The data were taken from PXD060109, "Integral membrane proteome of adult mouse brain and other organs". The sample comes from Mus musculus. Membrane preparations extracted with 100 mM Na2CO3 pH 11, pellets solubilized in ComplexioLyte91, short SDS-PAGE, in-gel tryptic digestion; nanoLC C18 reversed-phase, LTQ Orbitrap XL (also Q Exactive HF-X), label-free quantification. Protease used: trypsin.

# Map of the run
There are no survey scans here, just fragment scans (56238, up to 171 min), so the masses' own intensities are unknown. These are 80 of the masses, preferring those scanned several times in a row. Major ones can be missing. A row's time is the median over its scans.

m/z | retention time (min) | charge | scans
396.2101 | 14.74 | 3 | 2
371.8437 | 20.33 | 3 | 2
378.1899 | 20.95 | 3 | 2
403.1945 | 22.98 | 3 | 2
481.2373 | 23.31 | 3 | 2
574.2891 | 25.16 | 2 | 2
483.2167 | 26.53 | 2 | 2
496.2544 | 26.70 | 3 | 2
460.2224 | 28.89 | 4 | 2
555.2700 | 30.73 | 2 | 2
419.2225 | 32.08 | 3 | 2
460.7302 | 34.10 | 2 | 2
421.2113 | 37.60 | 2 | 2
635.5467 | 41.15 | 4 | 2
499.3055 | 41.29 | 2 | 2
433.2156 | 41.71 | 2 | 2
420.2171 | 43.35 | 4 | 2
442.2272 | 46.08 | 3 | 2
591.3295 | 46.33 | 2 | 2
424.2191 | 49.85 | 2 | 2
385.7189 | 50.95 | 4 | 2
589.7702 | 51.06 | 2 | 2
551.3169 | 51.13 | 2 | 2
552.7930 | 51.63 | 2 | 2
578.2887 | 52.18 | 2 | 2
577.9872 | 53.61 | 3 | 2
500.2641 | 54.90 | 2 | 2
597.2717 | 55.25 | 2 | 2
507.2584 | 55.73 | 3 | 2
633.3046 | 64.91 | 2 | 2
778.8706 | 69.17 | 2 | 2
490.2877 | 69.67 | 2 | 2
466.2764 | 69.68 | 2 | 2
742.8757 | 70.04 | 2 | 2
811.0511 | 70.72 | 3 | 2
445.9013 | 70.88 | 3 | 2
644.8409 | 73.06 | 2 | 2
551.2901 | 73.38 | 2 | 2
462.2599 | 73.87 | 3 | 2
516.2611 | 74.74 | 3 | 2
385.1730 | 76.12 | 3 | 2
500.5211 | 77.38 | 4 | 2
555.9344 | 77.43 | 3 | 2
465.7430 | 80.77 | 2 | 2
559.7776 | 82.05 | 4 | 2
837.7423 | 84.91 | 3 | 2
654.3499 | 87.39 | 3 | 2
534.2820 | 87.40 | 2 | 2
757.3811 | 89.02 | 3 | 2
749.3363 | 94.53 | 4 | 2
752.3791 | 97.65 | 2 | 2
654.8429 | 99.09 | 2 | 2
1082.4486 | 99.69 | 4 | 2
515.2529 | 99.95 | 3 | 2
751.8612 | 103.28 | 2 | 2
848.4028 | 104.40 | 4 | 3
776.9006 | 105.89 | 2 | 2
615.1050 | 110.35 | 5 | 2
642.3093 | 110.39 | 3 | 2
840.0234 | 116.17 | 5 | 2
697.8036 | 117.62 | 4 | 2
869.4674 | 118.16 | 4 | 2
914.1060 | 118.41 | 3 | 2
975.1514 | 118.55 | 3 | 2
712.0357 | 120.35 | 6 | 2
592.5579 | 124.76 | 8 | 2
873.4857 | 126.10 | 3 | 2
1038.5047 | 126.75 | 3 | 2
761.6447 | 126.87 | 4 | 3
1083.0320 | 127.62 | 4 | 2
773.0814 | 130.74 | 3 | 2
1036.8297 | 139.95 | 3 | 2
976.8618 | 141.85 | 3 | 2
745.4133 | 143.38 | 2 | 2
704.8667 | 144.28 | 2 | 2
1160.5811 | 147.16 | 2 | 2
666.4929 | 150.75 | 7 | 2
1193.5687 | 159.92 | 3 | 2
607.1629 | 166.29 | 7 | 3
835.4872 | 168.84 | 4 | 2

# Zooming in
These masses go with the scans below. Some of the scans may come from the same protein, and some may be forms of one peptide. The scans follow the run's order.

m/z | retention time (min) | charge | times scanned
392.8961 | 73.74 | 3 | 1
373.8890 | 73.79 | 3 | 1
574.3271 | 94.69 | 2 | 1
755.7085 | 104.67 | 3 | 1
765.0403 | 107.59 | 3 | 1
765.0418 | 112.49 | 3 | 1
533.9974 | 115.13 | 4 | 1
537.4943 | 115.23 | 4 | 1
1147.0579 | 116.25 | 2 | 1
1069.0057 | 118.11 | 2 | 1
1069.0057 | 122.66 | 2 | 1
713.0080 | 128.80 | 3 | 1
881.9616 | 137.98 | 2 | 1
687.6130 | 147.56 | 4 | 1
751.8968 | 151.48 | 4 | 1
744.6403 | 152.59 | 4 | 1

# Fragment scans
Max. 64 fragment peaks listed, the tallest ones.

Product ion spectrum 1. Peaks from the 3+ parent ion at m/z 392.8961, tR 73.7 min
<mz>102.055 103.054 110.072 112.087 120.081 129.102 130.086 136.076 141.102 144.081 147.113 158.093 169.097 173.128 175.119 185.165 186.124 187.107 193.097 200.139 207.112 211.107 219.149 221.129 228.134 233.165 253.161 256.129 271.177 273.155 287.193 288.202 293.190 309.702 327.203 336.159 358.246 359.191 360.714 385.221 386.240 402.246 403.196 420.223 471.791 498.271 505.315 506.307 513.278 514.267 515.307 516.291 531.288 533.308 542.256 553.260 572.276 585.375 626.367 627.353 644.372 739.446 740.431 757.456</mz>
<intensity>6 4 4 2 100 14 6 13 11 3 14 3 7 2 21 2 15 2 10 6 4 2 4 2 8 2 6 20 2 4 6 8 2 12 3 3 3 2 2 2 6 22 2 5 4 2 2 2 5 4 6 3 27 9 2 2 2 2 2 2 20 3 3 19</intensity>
Explained peaks:
102.06 → immonium E
112.09 → immonium R-17
120.08 → immonium F
158.09 → y_1-17
175.12 → y_1
200.14 → NL-28 internal
207.11 → a_2
228.13 → NL internal
271.18 → y_2-17
273.16 → SK[Carbamidomethyl] internal
288.20 → y_2
385.22 → y_3-17
386.24 → SK[Carbamidomethyl]I internal
402.25 → y_3
403.20 → b_3-17
420.22 → b_3
471.79 → y_7^2
505.32 → a_4
513.28 → y_4-18
514.27 → y_4-17
515.31 → y_8^2
531.29 → y_4
533.31 → b_4
626.37 → y_5-18
644.37 → y_5
739.45 → y_6-18
740.43 → y_6-17
757.46 → y_6
Sequences that fit:
  FSK[Carbamidomethyl]ILENLR: probable, 85%
  anything else: outside chance, 15%

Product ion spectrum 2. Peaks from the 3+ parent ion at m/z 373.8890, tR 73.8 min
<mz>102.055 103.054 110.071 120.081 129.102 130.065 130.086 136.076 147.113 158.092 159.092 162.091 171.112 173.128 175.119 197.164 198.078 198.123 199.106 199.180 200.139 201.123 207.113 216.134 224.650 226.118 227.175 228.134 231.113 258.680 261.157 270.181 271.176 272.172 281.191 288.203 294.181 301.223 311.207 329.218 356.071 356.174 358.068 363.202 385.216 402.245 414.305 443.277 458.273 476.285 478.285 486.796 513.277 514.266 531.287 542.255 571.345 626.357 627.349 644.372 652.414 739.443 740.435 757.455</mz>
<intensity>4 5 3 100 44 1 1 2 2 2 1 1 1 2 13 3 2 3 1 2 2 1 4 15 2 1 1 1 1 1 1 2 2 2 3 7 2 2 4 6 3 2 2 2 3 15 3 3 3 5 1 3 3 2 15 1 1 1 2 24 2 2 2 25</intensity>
Compared with scan 1, the neutral mass is about 57.02 Da lighter. Shared peaks include that scan's y_1, y_2, y_3, y_4, y_5 and y_6. Shifted by that mass, divided by the ion's charge: scan 1's b_3 to 363.20, b_4 to 476.29, y_7^2 to 443.28, y_8^2 to 486.80.
Explained peaks:
102.06 → immonium E
120.08 → immonium F
158.09 → y_1-17
175.12 → y_1
198.12 → SK-18 internal
199.18 → IL-28 internal
200.14 → NL-28 internal
207.11 → a_2
216.13 → SK internal
227.18 → IL internal
228.13 → NL internal
271.18 → y_2-17
288.20 → y_2
311.21 → SKI-18 internal
329.22 → SKI internal
363.20 → b_3
385.22 → y_3-17
402.25 → y_3
443.28 → y_7^2
458.27 → b_4-18
476.29 → b_4
478.29 → y_8-17^2
486.80 → y_8^2
513.28 → y_4-18
514.27 → y_4-17
531.29 → y_4
626.36 → y_5-18
627.35 → y_5-17
644.37 → y_5
739.44 → y_6-18
740.44 → y_6-17
757.46 → y_6
Sequences that fit:
  FSKILENLR: secure, 99%

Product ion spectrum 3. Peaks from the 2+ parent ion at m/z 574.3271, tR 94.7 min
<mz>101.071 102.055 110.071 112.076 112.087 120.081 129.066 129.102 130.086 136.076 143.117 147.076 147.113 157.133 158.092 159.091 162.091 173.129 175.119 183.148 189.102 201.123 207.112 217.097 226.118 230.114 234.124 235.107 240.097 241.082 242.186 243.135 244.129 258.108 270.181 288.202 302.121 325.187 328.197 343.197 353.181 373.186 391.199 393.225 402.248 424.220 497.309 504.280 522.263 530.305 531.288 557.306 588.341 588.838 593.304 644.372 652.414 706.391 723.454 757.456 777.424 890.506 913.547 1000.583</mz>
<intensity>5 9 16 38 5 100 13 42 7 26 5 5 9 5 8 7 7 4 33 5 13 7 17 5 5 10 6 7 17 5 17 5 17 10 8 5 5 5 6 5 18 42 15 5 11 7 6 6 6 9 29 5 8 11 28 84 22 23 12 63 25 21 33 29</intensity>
Relative to scan 2, this peptide measures about 27.99 Da heavier. Shared peaks include scan 2's y_1, y_2, y_3, y_4, y_5 and y_6. Moved by the same mass: scan 2's b_3 to 391.20, b_4 to 504.28.
Explained peaks:
102.06 → immonium E
112.09 → immonium R-17
120.08 → immonium F
158.09 → y_1-17
175.12 → y_1
207.11 → a_2
217.10 → b_2-18
235.11 → b_2
242.19 → K[Formyl]I-28 internal
243.14 → LE internal
244.13 → b_4-17^2
270.18 → K[Formyl]I internal
288.20 → y_2
373.19 → b_3-18
391.20 → b_3
402.25 → y_3
504.28 → b_4
531.29 → y_4
644.37 → y_5
757.46 → y_6
913.55 → y_7
1000.58 → y_8
Sequences that fit:
  FSK[Formyl]ILENLR: probable, 90%

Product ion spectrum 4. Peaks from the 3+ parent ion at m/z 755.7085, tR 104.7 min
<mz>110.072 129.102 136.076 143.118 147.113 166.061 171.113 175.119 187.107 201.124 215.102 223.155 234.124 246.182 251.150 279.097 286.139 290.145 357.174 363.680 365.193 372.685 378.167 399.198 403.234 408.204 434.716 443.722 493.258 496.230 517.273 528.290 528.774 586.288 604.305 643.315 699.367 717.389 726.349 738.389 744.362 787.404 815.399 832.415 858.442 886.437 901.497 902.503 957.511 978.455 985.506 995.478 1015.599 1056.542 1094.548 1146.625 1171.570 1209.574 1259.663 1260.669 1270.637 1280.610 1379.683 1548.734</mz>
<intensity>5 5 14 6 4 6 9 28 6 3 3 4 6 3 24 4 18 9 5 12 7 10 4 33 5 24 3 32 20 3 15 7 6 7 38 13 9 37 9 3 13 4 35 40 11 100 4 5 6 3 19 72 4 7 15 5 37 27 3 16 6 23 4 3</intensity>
Explained peaks:
136.08 → immonium Y
143.12 → AV-28 internal
171.11 → AV internal
175.12 → y_1
187.11 → VD-28 internal
201.12 → IS internal
215.10 → VD internal
279.10 → YD internal
286.14 → VAD internal
290.15 → y_2
357.17 → AVAD internal
363.68 → b_8-18^2
372.69 → b_8^2
378.17 → DVY internal
399.20 → b_9-18^2
403.23 → y_3
408.20 → b_9^2
434.72 → b_10-18^2
443.72 → b_10^2
493.26 → b_11^2
517.27 → y_4
528.29 → b_6
528.77 → b_12^2
586.29 → b_13^2
604.31 → y_5
643.32 → b_7
717.39 → y_6
726.35 → b_8-18
744.36 → b_8
787.40 → a_9
815.40 → b_9
832.42 → y_7
858.44 → a_10
886.44 → b_10
957.51 → a_11
978.46 → y_8-17
985.51 → b_11
995.48 → y_8
1056.54 → b_12
1094.55 → y_9
1171.57 → b_13
1209.57 → y_10
1270.64 → b_14
1280.61 → y_11
1379.68 → y_12
1548.73 → b_16
Sequences that fit:
  RGTGGVDTAAVADVYDISNIDR: secure, 99%
Probably co-isolated: LHNMIVDLDNVVK [z=2] - y_1 147.11, y_2 246.18, b_2 251.15, b_3 365.19, b_4 496.23, y_8 901.50, y_11 1259.66

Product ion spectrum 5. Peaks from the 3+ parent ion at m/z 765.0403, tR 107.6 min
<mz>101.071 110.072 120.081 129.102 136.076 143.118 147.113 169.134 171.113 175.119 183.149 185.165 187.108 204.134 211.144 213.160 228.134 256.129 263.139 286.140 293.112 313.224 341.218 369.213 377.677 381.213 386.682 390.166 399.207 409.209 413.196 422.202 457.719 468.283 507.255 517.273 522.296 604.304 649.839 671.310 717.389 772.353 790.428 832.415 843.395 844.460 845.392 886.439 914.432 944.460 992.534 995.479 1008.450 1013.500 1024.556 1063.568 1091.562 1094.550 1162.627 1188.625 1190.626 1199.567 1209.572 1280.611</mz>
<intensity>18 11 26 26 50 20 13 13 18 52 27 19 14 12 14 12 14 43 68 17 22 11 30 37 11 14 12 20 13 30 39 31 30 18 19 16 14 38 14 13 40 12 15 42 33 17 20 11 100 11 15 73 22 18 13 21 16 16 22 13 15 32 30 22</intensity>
Relative to scan 4, this peptide measures about 28.00 Da heavier. The peaks in common include that scan's y_4, y_5, y_6, y_7, y_8, y_9, y_10 and y_11. Moved by the same mass, divided by the ion's charge: scan 4's b_7 to 671.31, b_8 to 772.35, b_8^2 to 386.68, b_9 to 843.40, b_9^2 to 422.20.
Explained peaks:
136.08 → immonium Y
143.12 → AV-28 internal
171.11 → AV internal
175.12 → y_1
228.13 → NI internal
263.14 → VY internal
286.14 → VAD internal
377.68 → b_8-18^2
386.68 → b_8^2
413.20 → b_9-18^2
422.20 → b_9^2
457.72 → b_10^2
507.26 → b_11^2
517.27 → y_4
604.30 → y_5
671.31 → b_7
717.39 → y_6
772.35 → b_8
832.42 → y_7
843.40 → b_9
886.44 → a_10
914.43 → b_10
995.48 → y_8
1013.50 → b_11
1094.55 → y_9
1199.57 → b_13
1209.57 → y_10
1280.61 → y_11
Sequences that fit:
  [Formyl]-RGTGGVDTAAVADVYDISNIDR: uncertain, 50%
  RGT[Formyl]GGVDTAAVADVYDISNIDR: outside chance, 15%
  anything else: outside chance, 35%

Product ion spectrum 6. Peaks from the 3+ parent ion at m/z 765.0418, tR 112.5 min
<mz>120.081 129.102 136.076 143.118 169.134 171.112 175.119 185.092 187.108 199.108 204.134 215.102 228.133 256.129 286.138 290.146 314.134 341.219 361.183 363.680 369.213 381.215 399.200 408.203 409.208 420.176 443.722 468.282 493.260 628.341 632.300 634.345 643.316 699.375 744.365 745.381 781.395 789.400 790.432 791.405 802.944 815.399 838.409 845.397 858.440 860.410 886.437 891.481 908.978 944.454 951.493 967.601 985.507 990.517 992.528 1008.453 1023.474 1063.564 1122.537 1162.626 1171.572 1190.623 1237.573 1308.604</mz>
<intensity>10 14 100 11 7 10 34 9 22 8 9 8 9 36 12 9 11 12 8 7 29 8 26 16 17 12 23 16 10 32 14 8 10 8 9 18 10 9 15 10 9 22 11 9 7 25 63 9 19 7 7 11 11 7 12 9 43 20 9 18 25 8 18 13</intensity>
Against scan 4, this peptide measures about 28.00 Da heavier. The peaks in common include that scan's b_9^2, b_10, b_10^2, b_11, b_11^2, b_13, y_1 and y_2. Shifted by that mass: that scan's y_5 to 632.30, y_6 to 745.38, y_7 to 860.41, y_8 to 1023.47, y_9 to 1122.54.
Explained peaks:
136.08 → immonium Y
143.12 → AV-28 internal
171.11 → AV internal
175.12 → y_1
187.11 → VD-28 internal
215.10 → VD internal
228.13 → NI internal
286.14 → VAD internal
290.15 → y_2
363.68 → b_8-18^2
399.20 → b_9-18^2
408.20 → b_9^2
443.72 → b_10^2
493.26 → b_11^2
632.30 → y_5
643.32 → b_7
744.37 → b_8
745.38 → y_6
815.40 → b_9
858.44 → a_10
860.41 → y_7
886.44 → b_10
985.51 → b_11
1023.47 → y_8
1122.54 → y_9
1171.57 → b_13
1237.57 → y_10
1308.60 → y_11
Sequences that fit:
  RGTGGVDTAAVADVYDIS[Formyl]NIDR: probable, 85%
  anything else: outside chance, 15%

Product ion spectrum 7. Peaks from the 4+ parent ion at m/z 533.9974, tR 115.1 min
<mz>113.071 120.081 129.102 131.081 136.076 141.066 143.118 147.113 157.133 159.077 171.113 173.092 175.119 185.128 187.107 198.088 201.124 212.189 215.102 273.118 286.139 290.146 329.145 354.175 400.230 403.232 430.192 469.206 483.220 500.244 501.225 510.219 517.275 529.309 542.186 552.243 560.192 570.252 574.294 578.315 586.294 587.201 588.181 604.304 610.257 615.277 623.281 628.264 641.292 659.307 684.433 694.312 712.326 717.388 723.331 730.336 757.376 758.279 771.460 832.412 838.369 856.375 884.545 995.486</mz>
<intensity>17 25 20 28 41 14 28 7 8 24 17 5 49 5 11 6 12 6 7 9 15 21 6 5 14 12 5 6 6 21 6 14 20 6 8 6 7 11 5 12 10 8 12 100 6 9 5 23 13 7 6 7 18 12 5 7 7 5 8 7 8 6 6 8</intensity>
Compared with scan 4, the neutral mass is about 132.14 Da lighter. The peaks in common include that scan's y_1, y_2, y_3, y_4, y_5 and y_6.
Explained peaks:
131.08 → a_2
136.08 → immonium Y
141.07 → b_2-18
143.12 → AV-28 internal
159.08 → b_2
171.11 → AV internal
173.09 → TA internal
175.12 → y_1
187.11 → VD-28 internal
198.09 → b_3-18
201.12 → IS internal
215.10 → VD internal
273.12 → b_4
286.14 → VAD internal
290.15 → y_2
329.15 → GGVD internal
354.18 → b_5-18
403.23 → y_3
430.19 → SNID internal
469.21 → b_6-18
500.24 → y_4-17
510.22 → y_8^2
517.28 → y_4
570.25 → b_7-18
586.29 → y_5-18
604.30 → y_5
641.29 → b_8-18
712.33 → b_9-18
717.39 → y_6
730.34 → b_9
838.37 → y_7-18
856.38 → y_7
Sequences that fit:
  GTGGVDTAAVADVYDISNIDR plus an aluminium ion in place of three protons (+23.958 Da), site not determined: probable, 90%

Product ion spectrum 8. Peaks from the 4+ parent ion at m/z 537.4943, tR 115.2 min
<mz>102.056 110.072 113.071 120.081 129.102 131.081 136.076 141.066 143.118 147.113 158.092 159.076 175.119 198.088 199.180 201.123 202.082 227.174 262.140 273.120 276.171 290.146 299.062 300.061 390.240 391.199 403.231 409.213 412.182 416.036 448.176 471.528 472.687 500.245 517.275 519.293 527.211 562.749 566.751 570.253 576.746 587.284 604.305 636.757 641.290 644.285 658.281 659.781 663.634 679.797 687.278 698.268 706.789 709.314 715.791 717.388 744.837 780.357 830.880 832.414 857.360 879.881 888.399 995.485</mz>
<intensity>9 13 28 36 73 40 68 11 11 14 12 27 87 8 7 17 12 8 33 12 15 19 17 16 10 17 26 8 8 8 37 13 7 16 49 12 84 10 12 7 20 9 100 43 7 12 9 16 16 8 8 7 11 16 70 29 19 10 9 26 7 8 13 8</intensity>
Compared with scan 7, the neutral mass is about 13.99 Da heavier. Recurring here: that scan's b_2, b_4, y_1, y_2, y_3, y_4, y_5 and y_6.
Explained peaks:
131.08 → a_2
136.08 → immonium Y
141.07 → b_2-18
158.09 → y_1-17
159.08 → b_2
175.12 → y_1
198.09 → b_3-18
201.12 → IS internal
202.08 → SN internal
273.12 → b_4
290.15 → y_2
403.23 → y_3
500.25 → y_4-17
517.28 → y_4
570.25 → b_7-18
587.28 → y_5-17
604.31 → y_5
641.29 → b_8-18
659.78 → y_11^2
709.31 → y_12^2
717.39 → y_6
744.84 → y_13^2
780.36 → y_14^2
830.88 → y_15^2
832.41 → y_7
879.88 → y_16-17^2
888.40 → y_16^2
995.49 → y_8
Sequences that fit:
  GTGGVDTAAVADVYDISNIDR, carrying a calcium ion in place of two protons (+37.947 Da) at an undetermined site: probable, 90%

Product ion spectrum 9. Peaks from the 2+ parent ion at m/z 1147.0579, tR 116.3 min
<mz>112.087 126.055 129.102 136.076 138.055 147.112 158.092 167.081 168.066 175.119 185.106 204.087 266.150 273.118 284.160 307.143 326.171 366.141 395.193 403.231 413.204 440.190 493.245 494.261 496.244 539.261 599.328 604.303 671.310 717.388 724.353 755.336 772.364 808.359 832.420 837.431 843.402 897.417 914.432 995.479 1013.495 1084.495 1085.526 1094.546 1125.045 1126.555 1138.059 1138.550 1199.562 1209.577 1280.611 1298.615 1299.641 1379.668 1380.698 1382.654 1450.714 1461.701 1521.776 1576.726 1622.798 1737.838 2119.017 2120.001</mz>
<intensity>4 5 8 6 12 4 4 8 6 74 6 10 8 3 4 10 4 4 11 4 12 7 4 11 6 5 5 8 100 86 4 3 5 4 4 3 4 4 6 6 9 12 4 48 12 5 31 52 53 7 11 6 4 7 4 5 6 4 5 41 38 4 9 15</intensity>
Against scan 4, the neutral mass is about 28.00 Da heavier. Shared peaks include that scan's y_5, y_6, y_7, y_8, y_9, y_10, y_11 and y_12. Shifted by that mass: that scan's b_7 to 671.31, b_8 to 772.36, b_9 to 843.40, b_10 to 914.43, b_11 to 1013.50.
Explained peaks:
112.09 → immonium R-17
136.08 → immonium Y
158.09 → y_1-17
175.12 → y_1
185.11 → b_1
273.12 → y_2-17
403.23 → y_3
440.19 → b_5-17
539.26 → b_6-17
604.30 → y_5
671.31 → b_7
717.39 → y_6
755.34 → b_8-17
772.36 → b_8
832.42 → y_7
843.40 → b_9
897.42 → b_10-17
914.43 → b_10
995.48 → y_8
1013.50 → b_11
1094.55 → y_9
1138.06 → prec-18^2
1138.55 → prec-17^2
1199.56 → b_13
1209.58 → y_10
1280.61 → y_11
1298.62 → b_14
1379.67 → y_12
1450.71 → y_13
1461.70 → b_15
1521.78 → y_14
1576.73 → b_16
1622.80 → y_15
1737.84 → y_16
2119.02 → b_21
Sequences that fit:
  [Formyl]-RGTGGVDTAAVADVYDISNIDR: probable, 85%
  anything else: outside chance, 15%

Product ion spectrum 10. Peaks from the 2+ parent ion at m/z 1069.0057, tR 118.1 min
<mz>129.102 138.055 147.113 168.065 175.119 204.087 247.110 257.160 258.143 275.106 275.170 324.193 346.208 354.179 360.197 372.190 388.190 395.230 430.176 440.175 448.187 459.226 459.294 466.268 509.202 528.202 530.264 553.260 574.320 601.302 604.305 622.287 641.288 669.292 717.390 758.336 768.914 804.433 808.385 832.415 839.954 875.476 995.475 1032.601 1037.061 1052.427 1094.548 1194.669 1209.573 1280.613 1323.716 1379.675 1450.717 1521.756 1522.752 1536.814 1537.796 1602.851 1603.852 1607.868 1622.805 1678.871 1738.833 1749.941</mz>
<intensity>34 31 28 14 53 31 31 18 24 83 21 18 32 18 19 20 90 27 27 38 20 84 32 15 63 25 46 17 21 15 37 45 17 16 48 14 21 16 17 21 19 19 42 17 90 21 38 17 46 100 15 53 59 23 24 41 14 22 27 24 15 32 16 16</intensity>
Explained peaks:
175.12 → y_1
354.18 → b_5-18
372.19 → b_5
604.31 → y_5
717.39 → y_6
758.34 → b_9
832.42 → y_7
995.48 → y_8
1094.55 → y_9
1209.57 → y_10
1280.61 → y_11
1379.68 → y_12
1450.72 → y_13
1521.76 → y_14
1522.75 → y_14 M+1
Sequences that fit:
  GTGGVDT[Formyl]AAVADVYDISNIDR: outside chance, 20%
  GT[Formyl]GGVDTAAVADVYDISNIDR: outside chance, 5%
  [Formyl]-GTGGVDTAAVADVYDISNIDR: outside chance, 5%
  anything else: favoured, 70%

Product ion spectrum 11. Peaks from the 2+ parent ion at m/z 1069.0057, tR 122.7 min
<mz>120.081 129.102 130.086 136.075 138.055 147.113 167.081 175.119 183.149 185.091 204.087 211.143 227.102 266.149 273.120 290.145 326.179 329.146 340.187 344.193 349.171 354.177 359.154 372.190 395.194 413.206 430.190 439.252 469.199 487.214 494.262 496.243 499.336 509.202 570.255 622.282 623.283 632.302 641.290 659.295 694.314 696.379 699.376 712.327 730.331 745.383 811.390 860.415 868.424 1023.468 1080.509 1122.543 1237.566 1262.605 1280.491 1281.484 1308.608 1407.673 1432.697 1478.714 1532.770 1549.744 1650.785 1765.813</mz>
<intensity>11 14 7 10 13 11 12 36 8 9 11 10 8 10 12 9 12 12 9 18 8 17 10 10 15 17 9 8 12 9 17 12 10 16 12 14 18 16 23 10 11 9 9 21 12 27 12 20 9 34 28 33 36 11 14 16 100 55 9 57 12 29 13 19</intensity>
Against scan 6, the neutral mass is about 156.11 Da lighter. The peaks in common include scan 6's y_2, y_5, y_6, y_7, y_8, y_9, y_10 and y_11. Moved by the same mass: scan 6's b_7 to 487.21 (b_6 here), b_9 to 659.30 (b_8 here), b_10 to 730.33 (b_9 here).
Explained peaks:
136.08 → immonium Y
175.12 → y_1
273.12 → b_4
290.15 → y_2
329.15 → GGVD internal
344.19 → a_5
354.18 → b_5-18
359.15 → DTAA internal
372.19 → b_5
469.20 → b_6-18
487.21 → b_6
570.26 → b_7-18
632.30 → y_5
641.29 → b_8-18
659.30 → b_8
712.33 → b_9-18
730.33 → b_9
745.38 → y_6
811.39 → b_10-18
860.42 → y_7
1023.47 → y_8
1122.54 → y_9
1237.57 → y_10
1308.61 → y_11
1407.67 → y_12
1478.71 → y_13
1549.74 → y_14
1650.79 → y_15
1765.81 → y_16
Sequences that fit:
  GTGGVDTAAVADVYDIS[Formyl]NIDR: probable, 85%
  anything else: outside chance, 15%

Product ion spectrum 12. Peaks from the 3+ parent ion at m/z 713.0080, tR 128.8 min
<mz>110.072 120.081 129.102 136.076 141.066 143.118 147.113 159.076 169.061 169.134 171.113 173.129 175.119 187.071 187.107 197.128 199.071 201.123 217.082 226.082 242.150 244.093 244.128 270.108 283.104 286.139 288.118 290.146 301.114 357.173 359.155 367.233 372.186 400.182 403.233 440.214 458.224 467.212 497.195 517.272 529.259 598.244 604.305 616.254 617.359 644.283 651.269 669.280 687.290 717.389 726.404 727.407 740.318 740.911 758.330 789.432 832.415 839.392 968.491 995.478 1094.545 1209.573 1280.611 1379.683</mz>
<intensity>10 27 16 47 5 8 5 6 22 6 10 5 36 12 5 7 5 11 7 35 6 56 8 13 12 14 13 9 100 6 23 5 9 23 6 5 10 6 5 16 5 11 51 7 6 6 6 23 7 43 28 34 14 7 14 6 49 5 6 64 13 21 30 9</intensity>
Compared with scan 9, the neutral mass is about 156.10 Da lighter. The peaks in common include scan 9's y_5, y_6, y_7, y_8, y_9, y_10, y_11 and y_12. Moved by the same mass: scan 9's b_8 to 616.25 (b_7 here), b_9 to 687.29 (b_8 here), b_10 to 758.33 (b_9 here).
Explained peaks:
136.08 → immonium Y
143.12 → AV-28 internal
159.08 → a_2
169.06 → b_2-18
171.11 → AV internal
173.13 → IS-28 internal
175.12 → y_1
187.07 → b_2
199.07 → DT-18 internal
201.12 → IS internal
217.08 → DT internal
226.08 → b_3-18
242.15 → AAV internal
244.09 → b_3
244.13 → TAA internal
270.11 → DTA-18 internal
283.10 → b_4-18
286.14 → VAD internal
288.12 → DTA internal
290.15 → y_2
301.11 → b_4
359.16 → DTAA internal
372.19 → a_5
400.18 → b_5
403.23 → y_3
497.20 → b_6-18
517.27 → y_4
598.24 → b_7-18
604.31 → y_5
616.25 → b_7
669.28 → b_8-18
687.29 → b_8
717.39 → y_6
740.32 → b_9-18
758.33 → b_9
832.42 → y_7
839.39 → b_10-18
995.48 → y_8
1094.55 → y_9
1209.57 → y_10
1280.61 → y_11
1379.68 → y_12
Sequences that fit:
  [Formyl]-GTGGVDTAAVADVYDISNIDR: probable, 85%
  anything else: outside chance, 15%

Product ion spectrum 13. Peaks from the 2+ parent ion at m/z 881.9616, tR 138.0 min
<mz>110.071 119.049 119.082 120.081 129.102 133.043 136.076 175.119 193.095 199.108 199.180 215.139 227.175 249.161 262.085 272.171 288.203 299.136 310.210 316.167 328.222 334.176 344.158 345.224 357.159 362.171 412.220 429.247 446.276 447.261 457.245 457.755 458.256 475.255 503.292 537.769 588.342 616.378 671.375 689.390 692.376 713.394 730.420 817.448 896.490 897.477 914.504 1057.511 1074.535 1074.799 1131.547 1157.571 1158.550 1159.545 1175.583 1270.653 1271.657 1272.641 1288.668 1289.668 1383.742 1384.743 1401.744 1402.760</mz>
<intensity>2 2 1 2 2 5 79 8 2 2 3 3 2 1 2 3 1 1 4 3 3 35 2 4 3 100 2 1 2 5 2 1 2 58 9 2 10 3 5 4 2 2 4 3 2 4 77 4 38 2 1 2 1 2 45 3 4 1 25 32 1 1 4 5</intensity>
Explained peaks:
133.04 → immonium C(cam)
136.08 → immonium Y
175.12 → y_1
199.11 → b_2
199.18 → IL-28 internal
215.14 → LT internal
227.18 → IL internal
262.09 → TC[Carbamidomethyl] internal
288.20 → y_2
299.14 → PSN internal
310.21 → ILT-18 internal
328.22 → ILT internal
334.18 → a_3
344.16 → b_3-18
345.22 → y_3
362.17 → b_3
412.22 → PSNL internal
429.25 → y_4-17
446.28 → y_4
447.26 → a_4
457.25 → b_4-18
457.76 → y_9^2
475.26 → b_4
503.29 → y_5
537.77 → y_10^2
588.34 → b_5
616.38 → y_6
671.38 → b_6-18
689.39 → b_6
692.38 → y_13-18^2
713.39 → y_7-17
730.42 → y_7
817.45 → y_8
896.49 → y_9-18
897.48 → y_9-17
914.50 → y_9
1057.51 → y_10-17
1074.54 → y_10
1157.57 → y_11-18
1158.55 → y_11-17
1159.55 → y_11-17 M+1
1175.58 → y_11
1270.65 → y_12-18
1271.66 → y_12-18 M+1
1288.67 → y_12
1289.67 → y_12 M+1
1383.74 → y_13-18
1384.74 → y_13-18 M+1
1401.74 → y_13
Sequences that fit:
  [Formyl]-LGYILTC[Carbamidomethyl]PSNLGTGLR: probable, 90%

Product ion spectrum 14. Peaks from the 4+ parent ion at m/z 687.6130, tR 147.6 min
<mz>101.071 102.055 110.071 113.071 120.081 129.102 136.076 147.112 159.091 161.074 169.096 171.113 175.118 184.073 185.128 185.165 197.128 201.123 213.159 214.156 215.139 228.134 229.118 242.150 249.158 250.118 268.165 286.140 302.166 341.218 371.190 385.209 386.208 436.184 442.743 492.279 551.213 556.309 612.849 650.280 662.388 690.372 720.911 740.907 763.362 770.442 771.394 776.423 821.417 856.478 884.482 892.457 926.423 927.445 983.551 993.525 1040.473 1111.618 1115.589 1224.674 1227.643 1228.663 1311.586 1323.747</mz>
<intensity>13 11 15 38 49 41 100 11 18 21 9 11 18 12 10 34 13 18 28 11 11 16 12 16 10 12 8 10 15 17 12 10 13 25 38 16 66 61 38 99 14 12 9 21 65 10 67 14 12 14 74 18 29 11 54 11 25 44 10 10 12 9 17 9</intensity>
Explained peaks:
101.07 → immonium Q
102.06 → immonium E
129.10 → y_1-18
136.08 → immonium Y
147.11 → y_1
171.11 → b_2
185.17 → LV-28 internal
201.12 → EV-28 internal
213.16 → LV internal
214.16 → QI-28 internal
228.13 → VQ internal
229.12 → EV internal
242.15 → QI internal
286.14 → IDG internal
341.22 → LVQ internal
385.21 → VIDG internal
386.21 → b_7^2
436.18 → y_3
442.74 → b_8^2
492.28 → b_9^2
551.21 → y_4
556.31 → b_10^2
612.85 → b_11^2
650.28 → y_5
662.39 → b_12^2
763.36 → y_6
771.39 → b_7
884.48 → b_8
926.42 → y_7
983.55 → b_9
1040.47 → y_8
1111.62 → b_10
1224.67 → b_11
1227.64 → b_22-18^2
1311.59 → y_11
1323.75 → b_12
Sequences that fit:
  IGRSEVELVQIVIDGVNYLVDC[Carbamidomethyl]EK: secure, 99%
Probably co-isolated: AEIGIAMGSGTAVAK [z=2] - b_4 371.19, y_8 690.37, y_9 821.42, y_10 892.46

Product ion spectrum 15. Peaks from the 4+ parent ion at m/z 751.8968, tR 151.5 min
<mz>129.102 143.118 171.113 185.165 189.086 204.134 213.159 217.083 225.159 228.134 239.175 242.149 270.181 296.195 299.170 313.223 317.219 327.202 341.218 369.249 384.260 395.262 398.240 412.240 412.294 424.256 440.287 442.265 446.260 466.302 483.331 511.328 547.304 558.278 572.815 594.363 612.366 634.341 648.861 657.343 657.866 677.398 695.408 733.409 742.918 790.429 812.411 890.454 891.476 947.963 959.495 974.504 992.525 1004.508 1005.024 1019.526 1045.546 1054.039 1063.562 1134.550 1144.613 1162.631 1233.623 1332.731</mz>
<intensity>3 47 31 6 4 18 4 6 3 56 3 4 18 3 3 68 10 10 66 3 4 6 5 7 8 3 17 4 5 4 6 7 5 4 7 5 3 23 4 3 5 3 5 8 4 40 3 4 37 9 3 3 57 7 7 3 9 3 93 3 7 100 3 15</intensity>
Explained peaks:
189.09 → a_2
217.08 → b_2
558.28 → b_5
657.34 → b_6
812.41 → y_12^2
890.45 → y_14^2
947.96 → y_15^2
1004.51 → y_16^2
1019.53 → y_7
1045.55 → y_17-17^2
1054.04 → y_17^2
1134.55 → y_8
1233.62 → y_9
Sequences that fit:
  SEVELVQIVIDGVNYLVDC[Carbamidomethyl]EK[Carbamidomethyl]KLER: outside chance, 15%
  SEVELVQIVIDGVNYLVDC[Carbamidomethyl]EKK[Carbamidomethyl]LER: outside chance, 15%
  anything else: favoured, 70%

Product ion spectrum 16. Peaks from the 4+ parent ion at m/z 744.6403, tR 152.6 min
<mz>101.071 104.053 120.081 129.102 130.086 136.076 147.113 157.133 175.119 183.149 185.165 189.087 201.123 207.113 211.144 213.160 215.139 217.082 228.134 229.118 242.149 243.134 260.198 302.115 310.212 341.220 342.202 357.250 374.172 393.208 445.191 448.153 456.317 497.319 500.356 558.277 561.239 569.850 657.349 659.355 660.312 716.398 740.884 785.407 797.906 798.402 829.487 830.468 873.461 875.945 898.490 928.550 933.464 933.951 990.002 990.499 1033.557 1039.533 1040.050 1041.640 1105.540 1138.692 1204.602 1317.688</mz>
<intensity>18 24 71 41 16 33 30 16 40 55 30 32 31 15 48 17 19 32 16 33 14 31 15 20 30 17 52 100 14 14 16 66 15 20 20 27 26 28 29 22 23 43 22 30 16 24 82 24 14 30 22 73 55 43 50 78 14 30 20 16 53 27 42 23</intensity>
Explained peaks:
101.07 → immonium Q
136.08 → immonium Y
175.12 → y_1
189.09 → a_2
217.08 → b_2
341.22 → LVQ internal
342.20 → VEL internal
445.19 → b_4
558.28 → b_5
657.35 → b_6
659.36 → y_10^2
740.88 → y_11^2
785.41 → b_7
797.91 → y_12^2
798.40 → y_12^2 M+1
830.47 → y_6
875.95 → y_14^2
898.49 → b_8
933.46 → y_15^2
990.00 → y_16^2
990.50 → y_7
1039.53 → y_17^2
1105.54 → y_8
1204.60 → y_9
1317.69 → y_10
Sequences that fit:
  SEVELVQIVIDGVNYLVDC[Carbamidomethyl]EK[Formyl]KLER: uncertain, 45%
  SEVELVQIVIDGVNYLVDC[Carbamidomethyl]EKK[Formyl]LER: uncertain, 40%

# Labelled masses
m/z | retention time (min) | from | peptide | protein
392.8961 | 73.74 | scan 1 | FSK[Carbamidomethyl]ILENLR | Ckmt2
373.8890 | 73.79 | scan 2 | FSKILENLR | Ckmt2
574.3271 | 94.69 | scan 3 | FSK[Formyl]ILENLR | Ckmt2
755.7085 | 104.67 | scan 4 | RGTGGVDTAAVADVYDISNIDR | Ckmt2
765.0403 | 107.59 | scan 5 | [Formyl]-RGTGGVDTAAVADVYDISNIDR (uncertain) | Ckmt2, if the peptide is right
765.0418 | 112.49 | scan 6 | RGTGGVDTAAVADVYDIS[Formyl]NIDR | Ckmt2
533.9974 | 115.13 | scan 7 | GTGGVDTAAVADVYDISNIDR + an aluminium ion in place of three protons (+23.958 Da) (site open) | Ckmt2
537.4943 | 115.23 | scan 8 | GTGGVDTAAVADVYDISNIDR + a calcium ion in place of two protons (+37.947 Da) (site open) | Ckmt2
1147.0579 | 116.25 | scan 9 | [Formyl]-RGTGGVDTAAVADVYDISNIDR | Ckmt2
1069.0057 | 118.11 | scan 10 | GTGGVDT[Formyl]AAVADVYDISNIDR (only a guess) | Ckmt2, if the peptide is right
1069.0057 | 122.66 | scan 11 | GTGGVDTAAVADVYDIS[Formyl]NIDR | Ckmt2
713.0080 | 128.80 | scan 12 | [Formyl]-GTGGVDTAAVADVYDISNIDR | Ckmt2
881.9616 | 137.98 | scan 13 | [Formyl]-LGYILTC[Carbamidomethyl]PSNLGTGLR | Ckmt2 (or a close relative)
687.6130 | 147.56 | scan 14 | IGRSEVELVQIVIDGVNYLVDC[Carbamidomethyl]EK | Ckmt2
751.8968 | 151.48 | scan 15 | SEVELVQIVIDGVNYLVDC[Carbamidomethyl]EK[Carbamidomethyl]KLER (only a guess) | Ckmt2, if the peptide is right
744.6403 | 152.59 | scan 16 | SEVELVQIVIDGVNYLVDC[Carbamidomethyl]EK[Formyl]KLER (site uncertain) | Ckmt2

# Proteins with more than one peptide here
- Scans 1, 2, 3, 4, 6, 7, 8, 9, 11, 12, 13, 14 and 16: 6 peptides of Creatine kinase S-type, mitochondrial (Ckmt2, Q6P8J7). These scans cover residues 311-326, 342-350 and 354-403 of its 419 residues. 1 of the peptides could also come from a close relative. Scans 5, 10 and 15 may belong here too.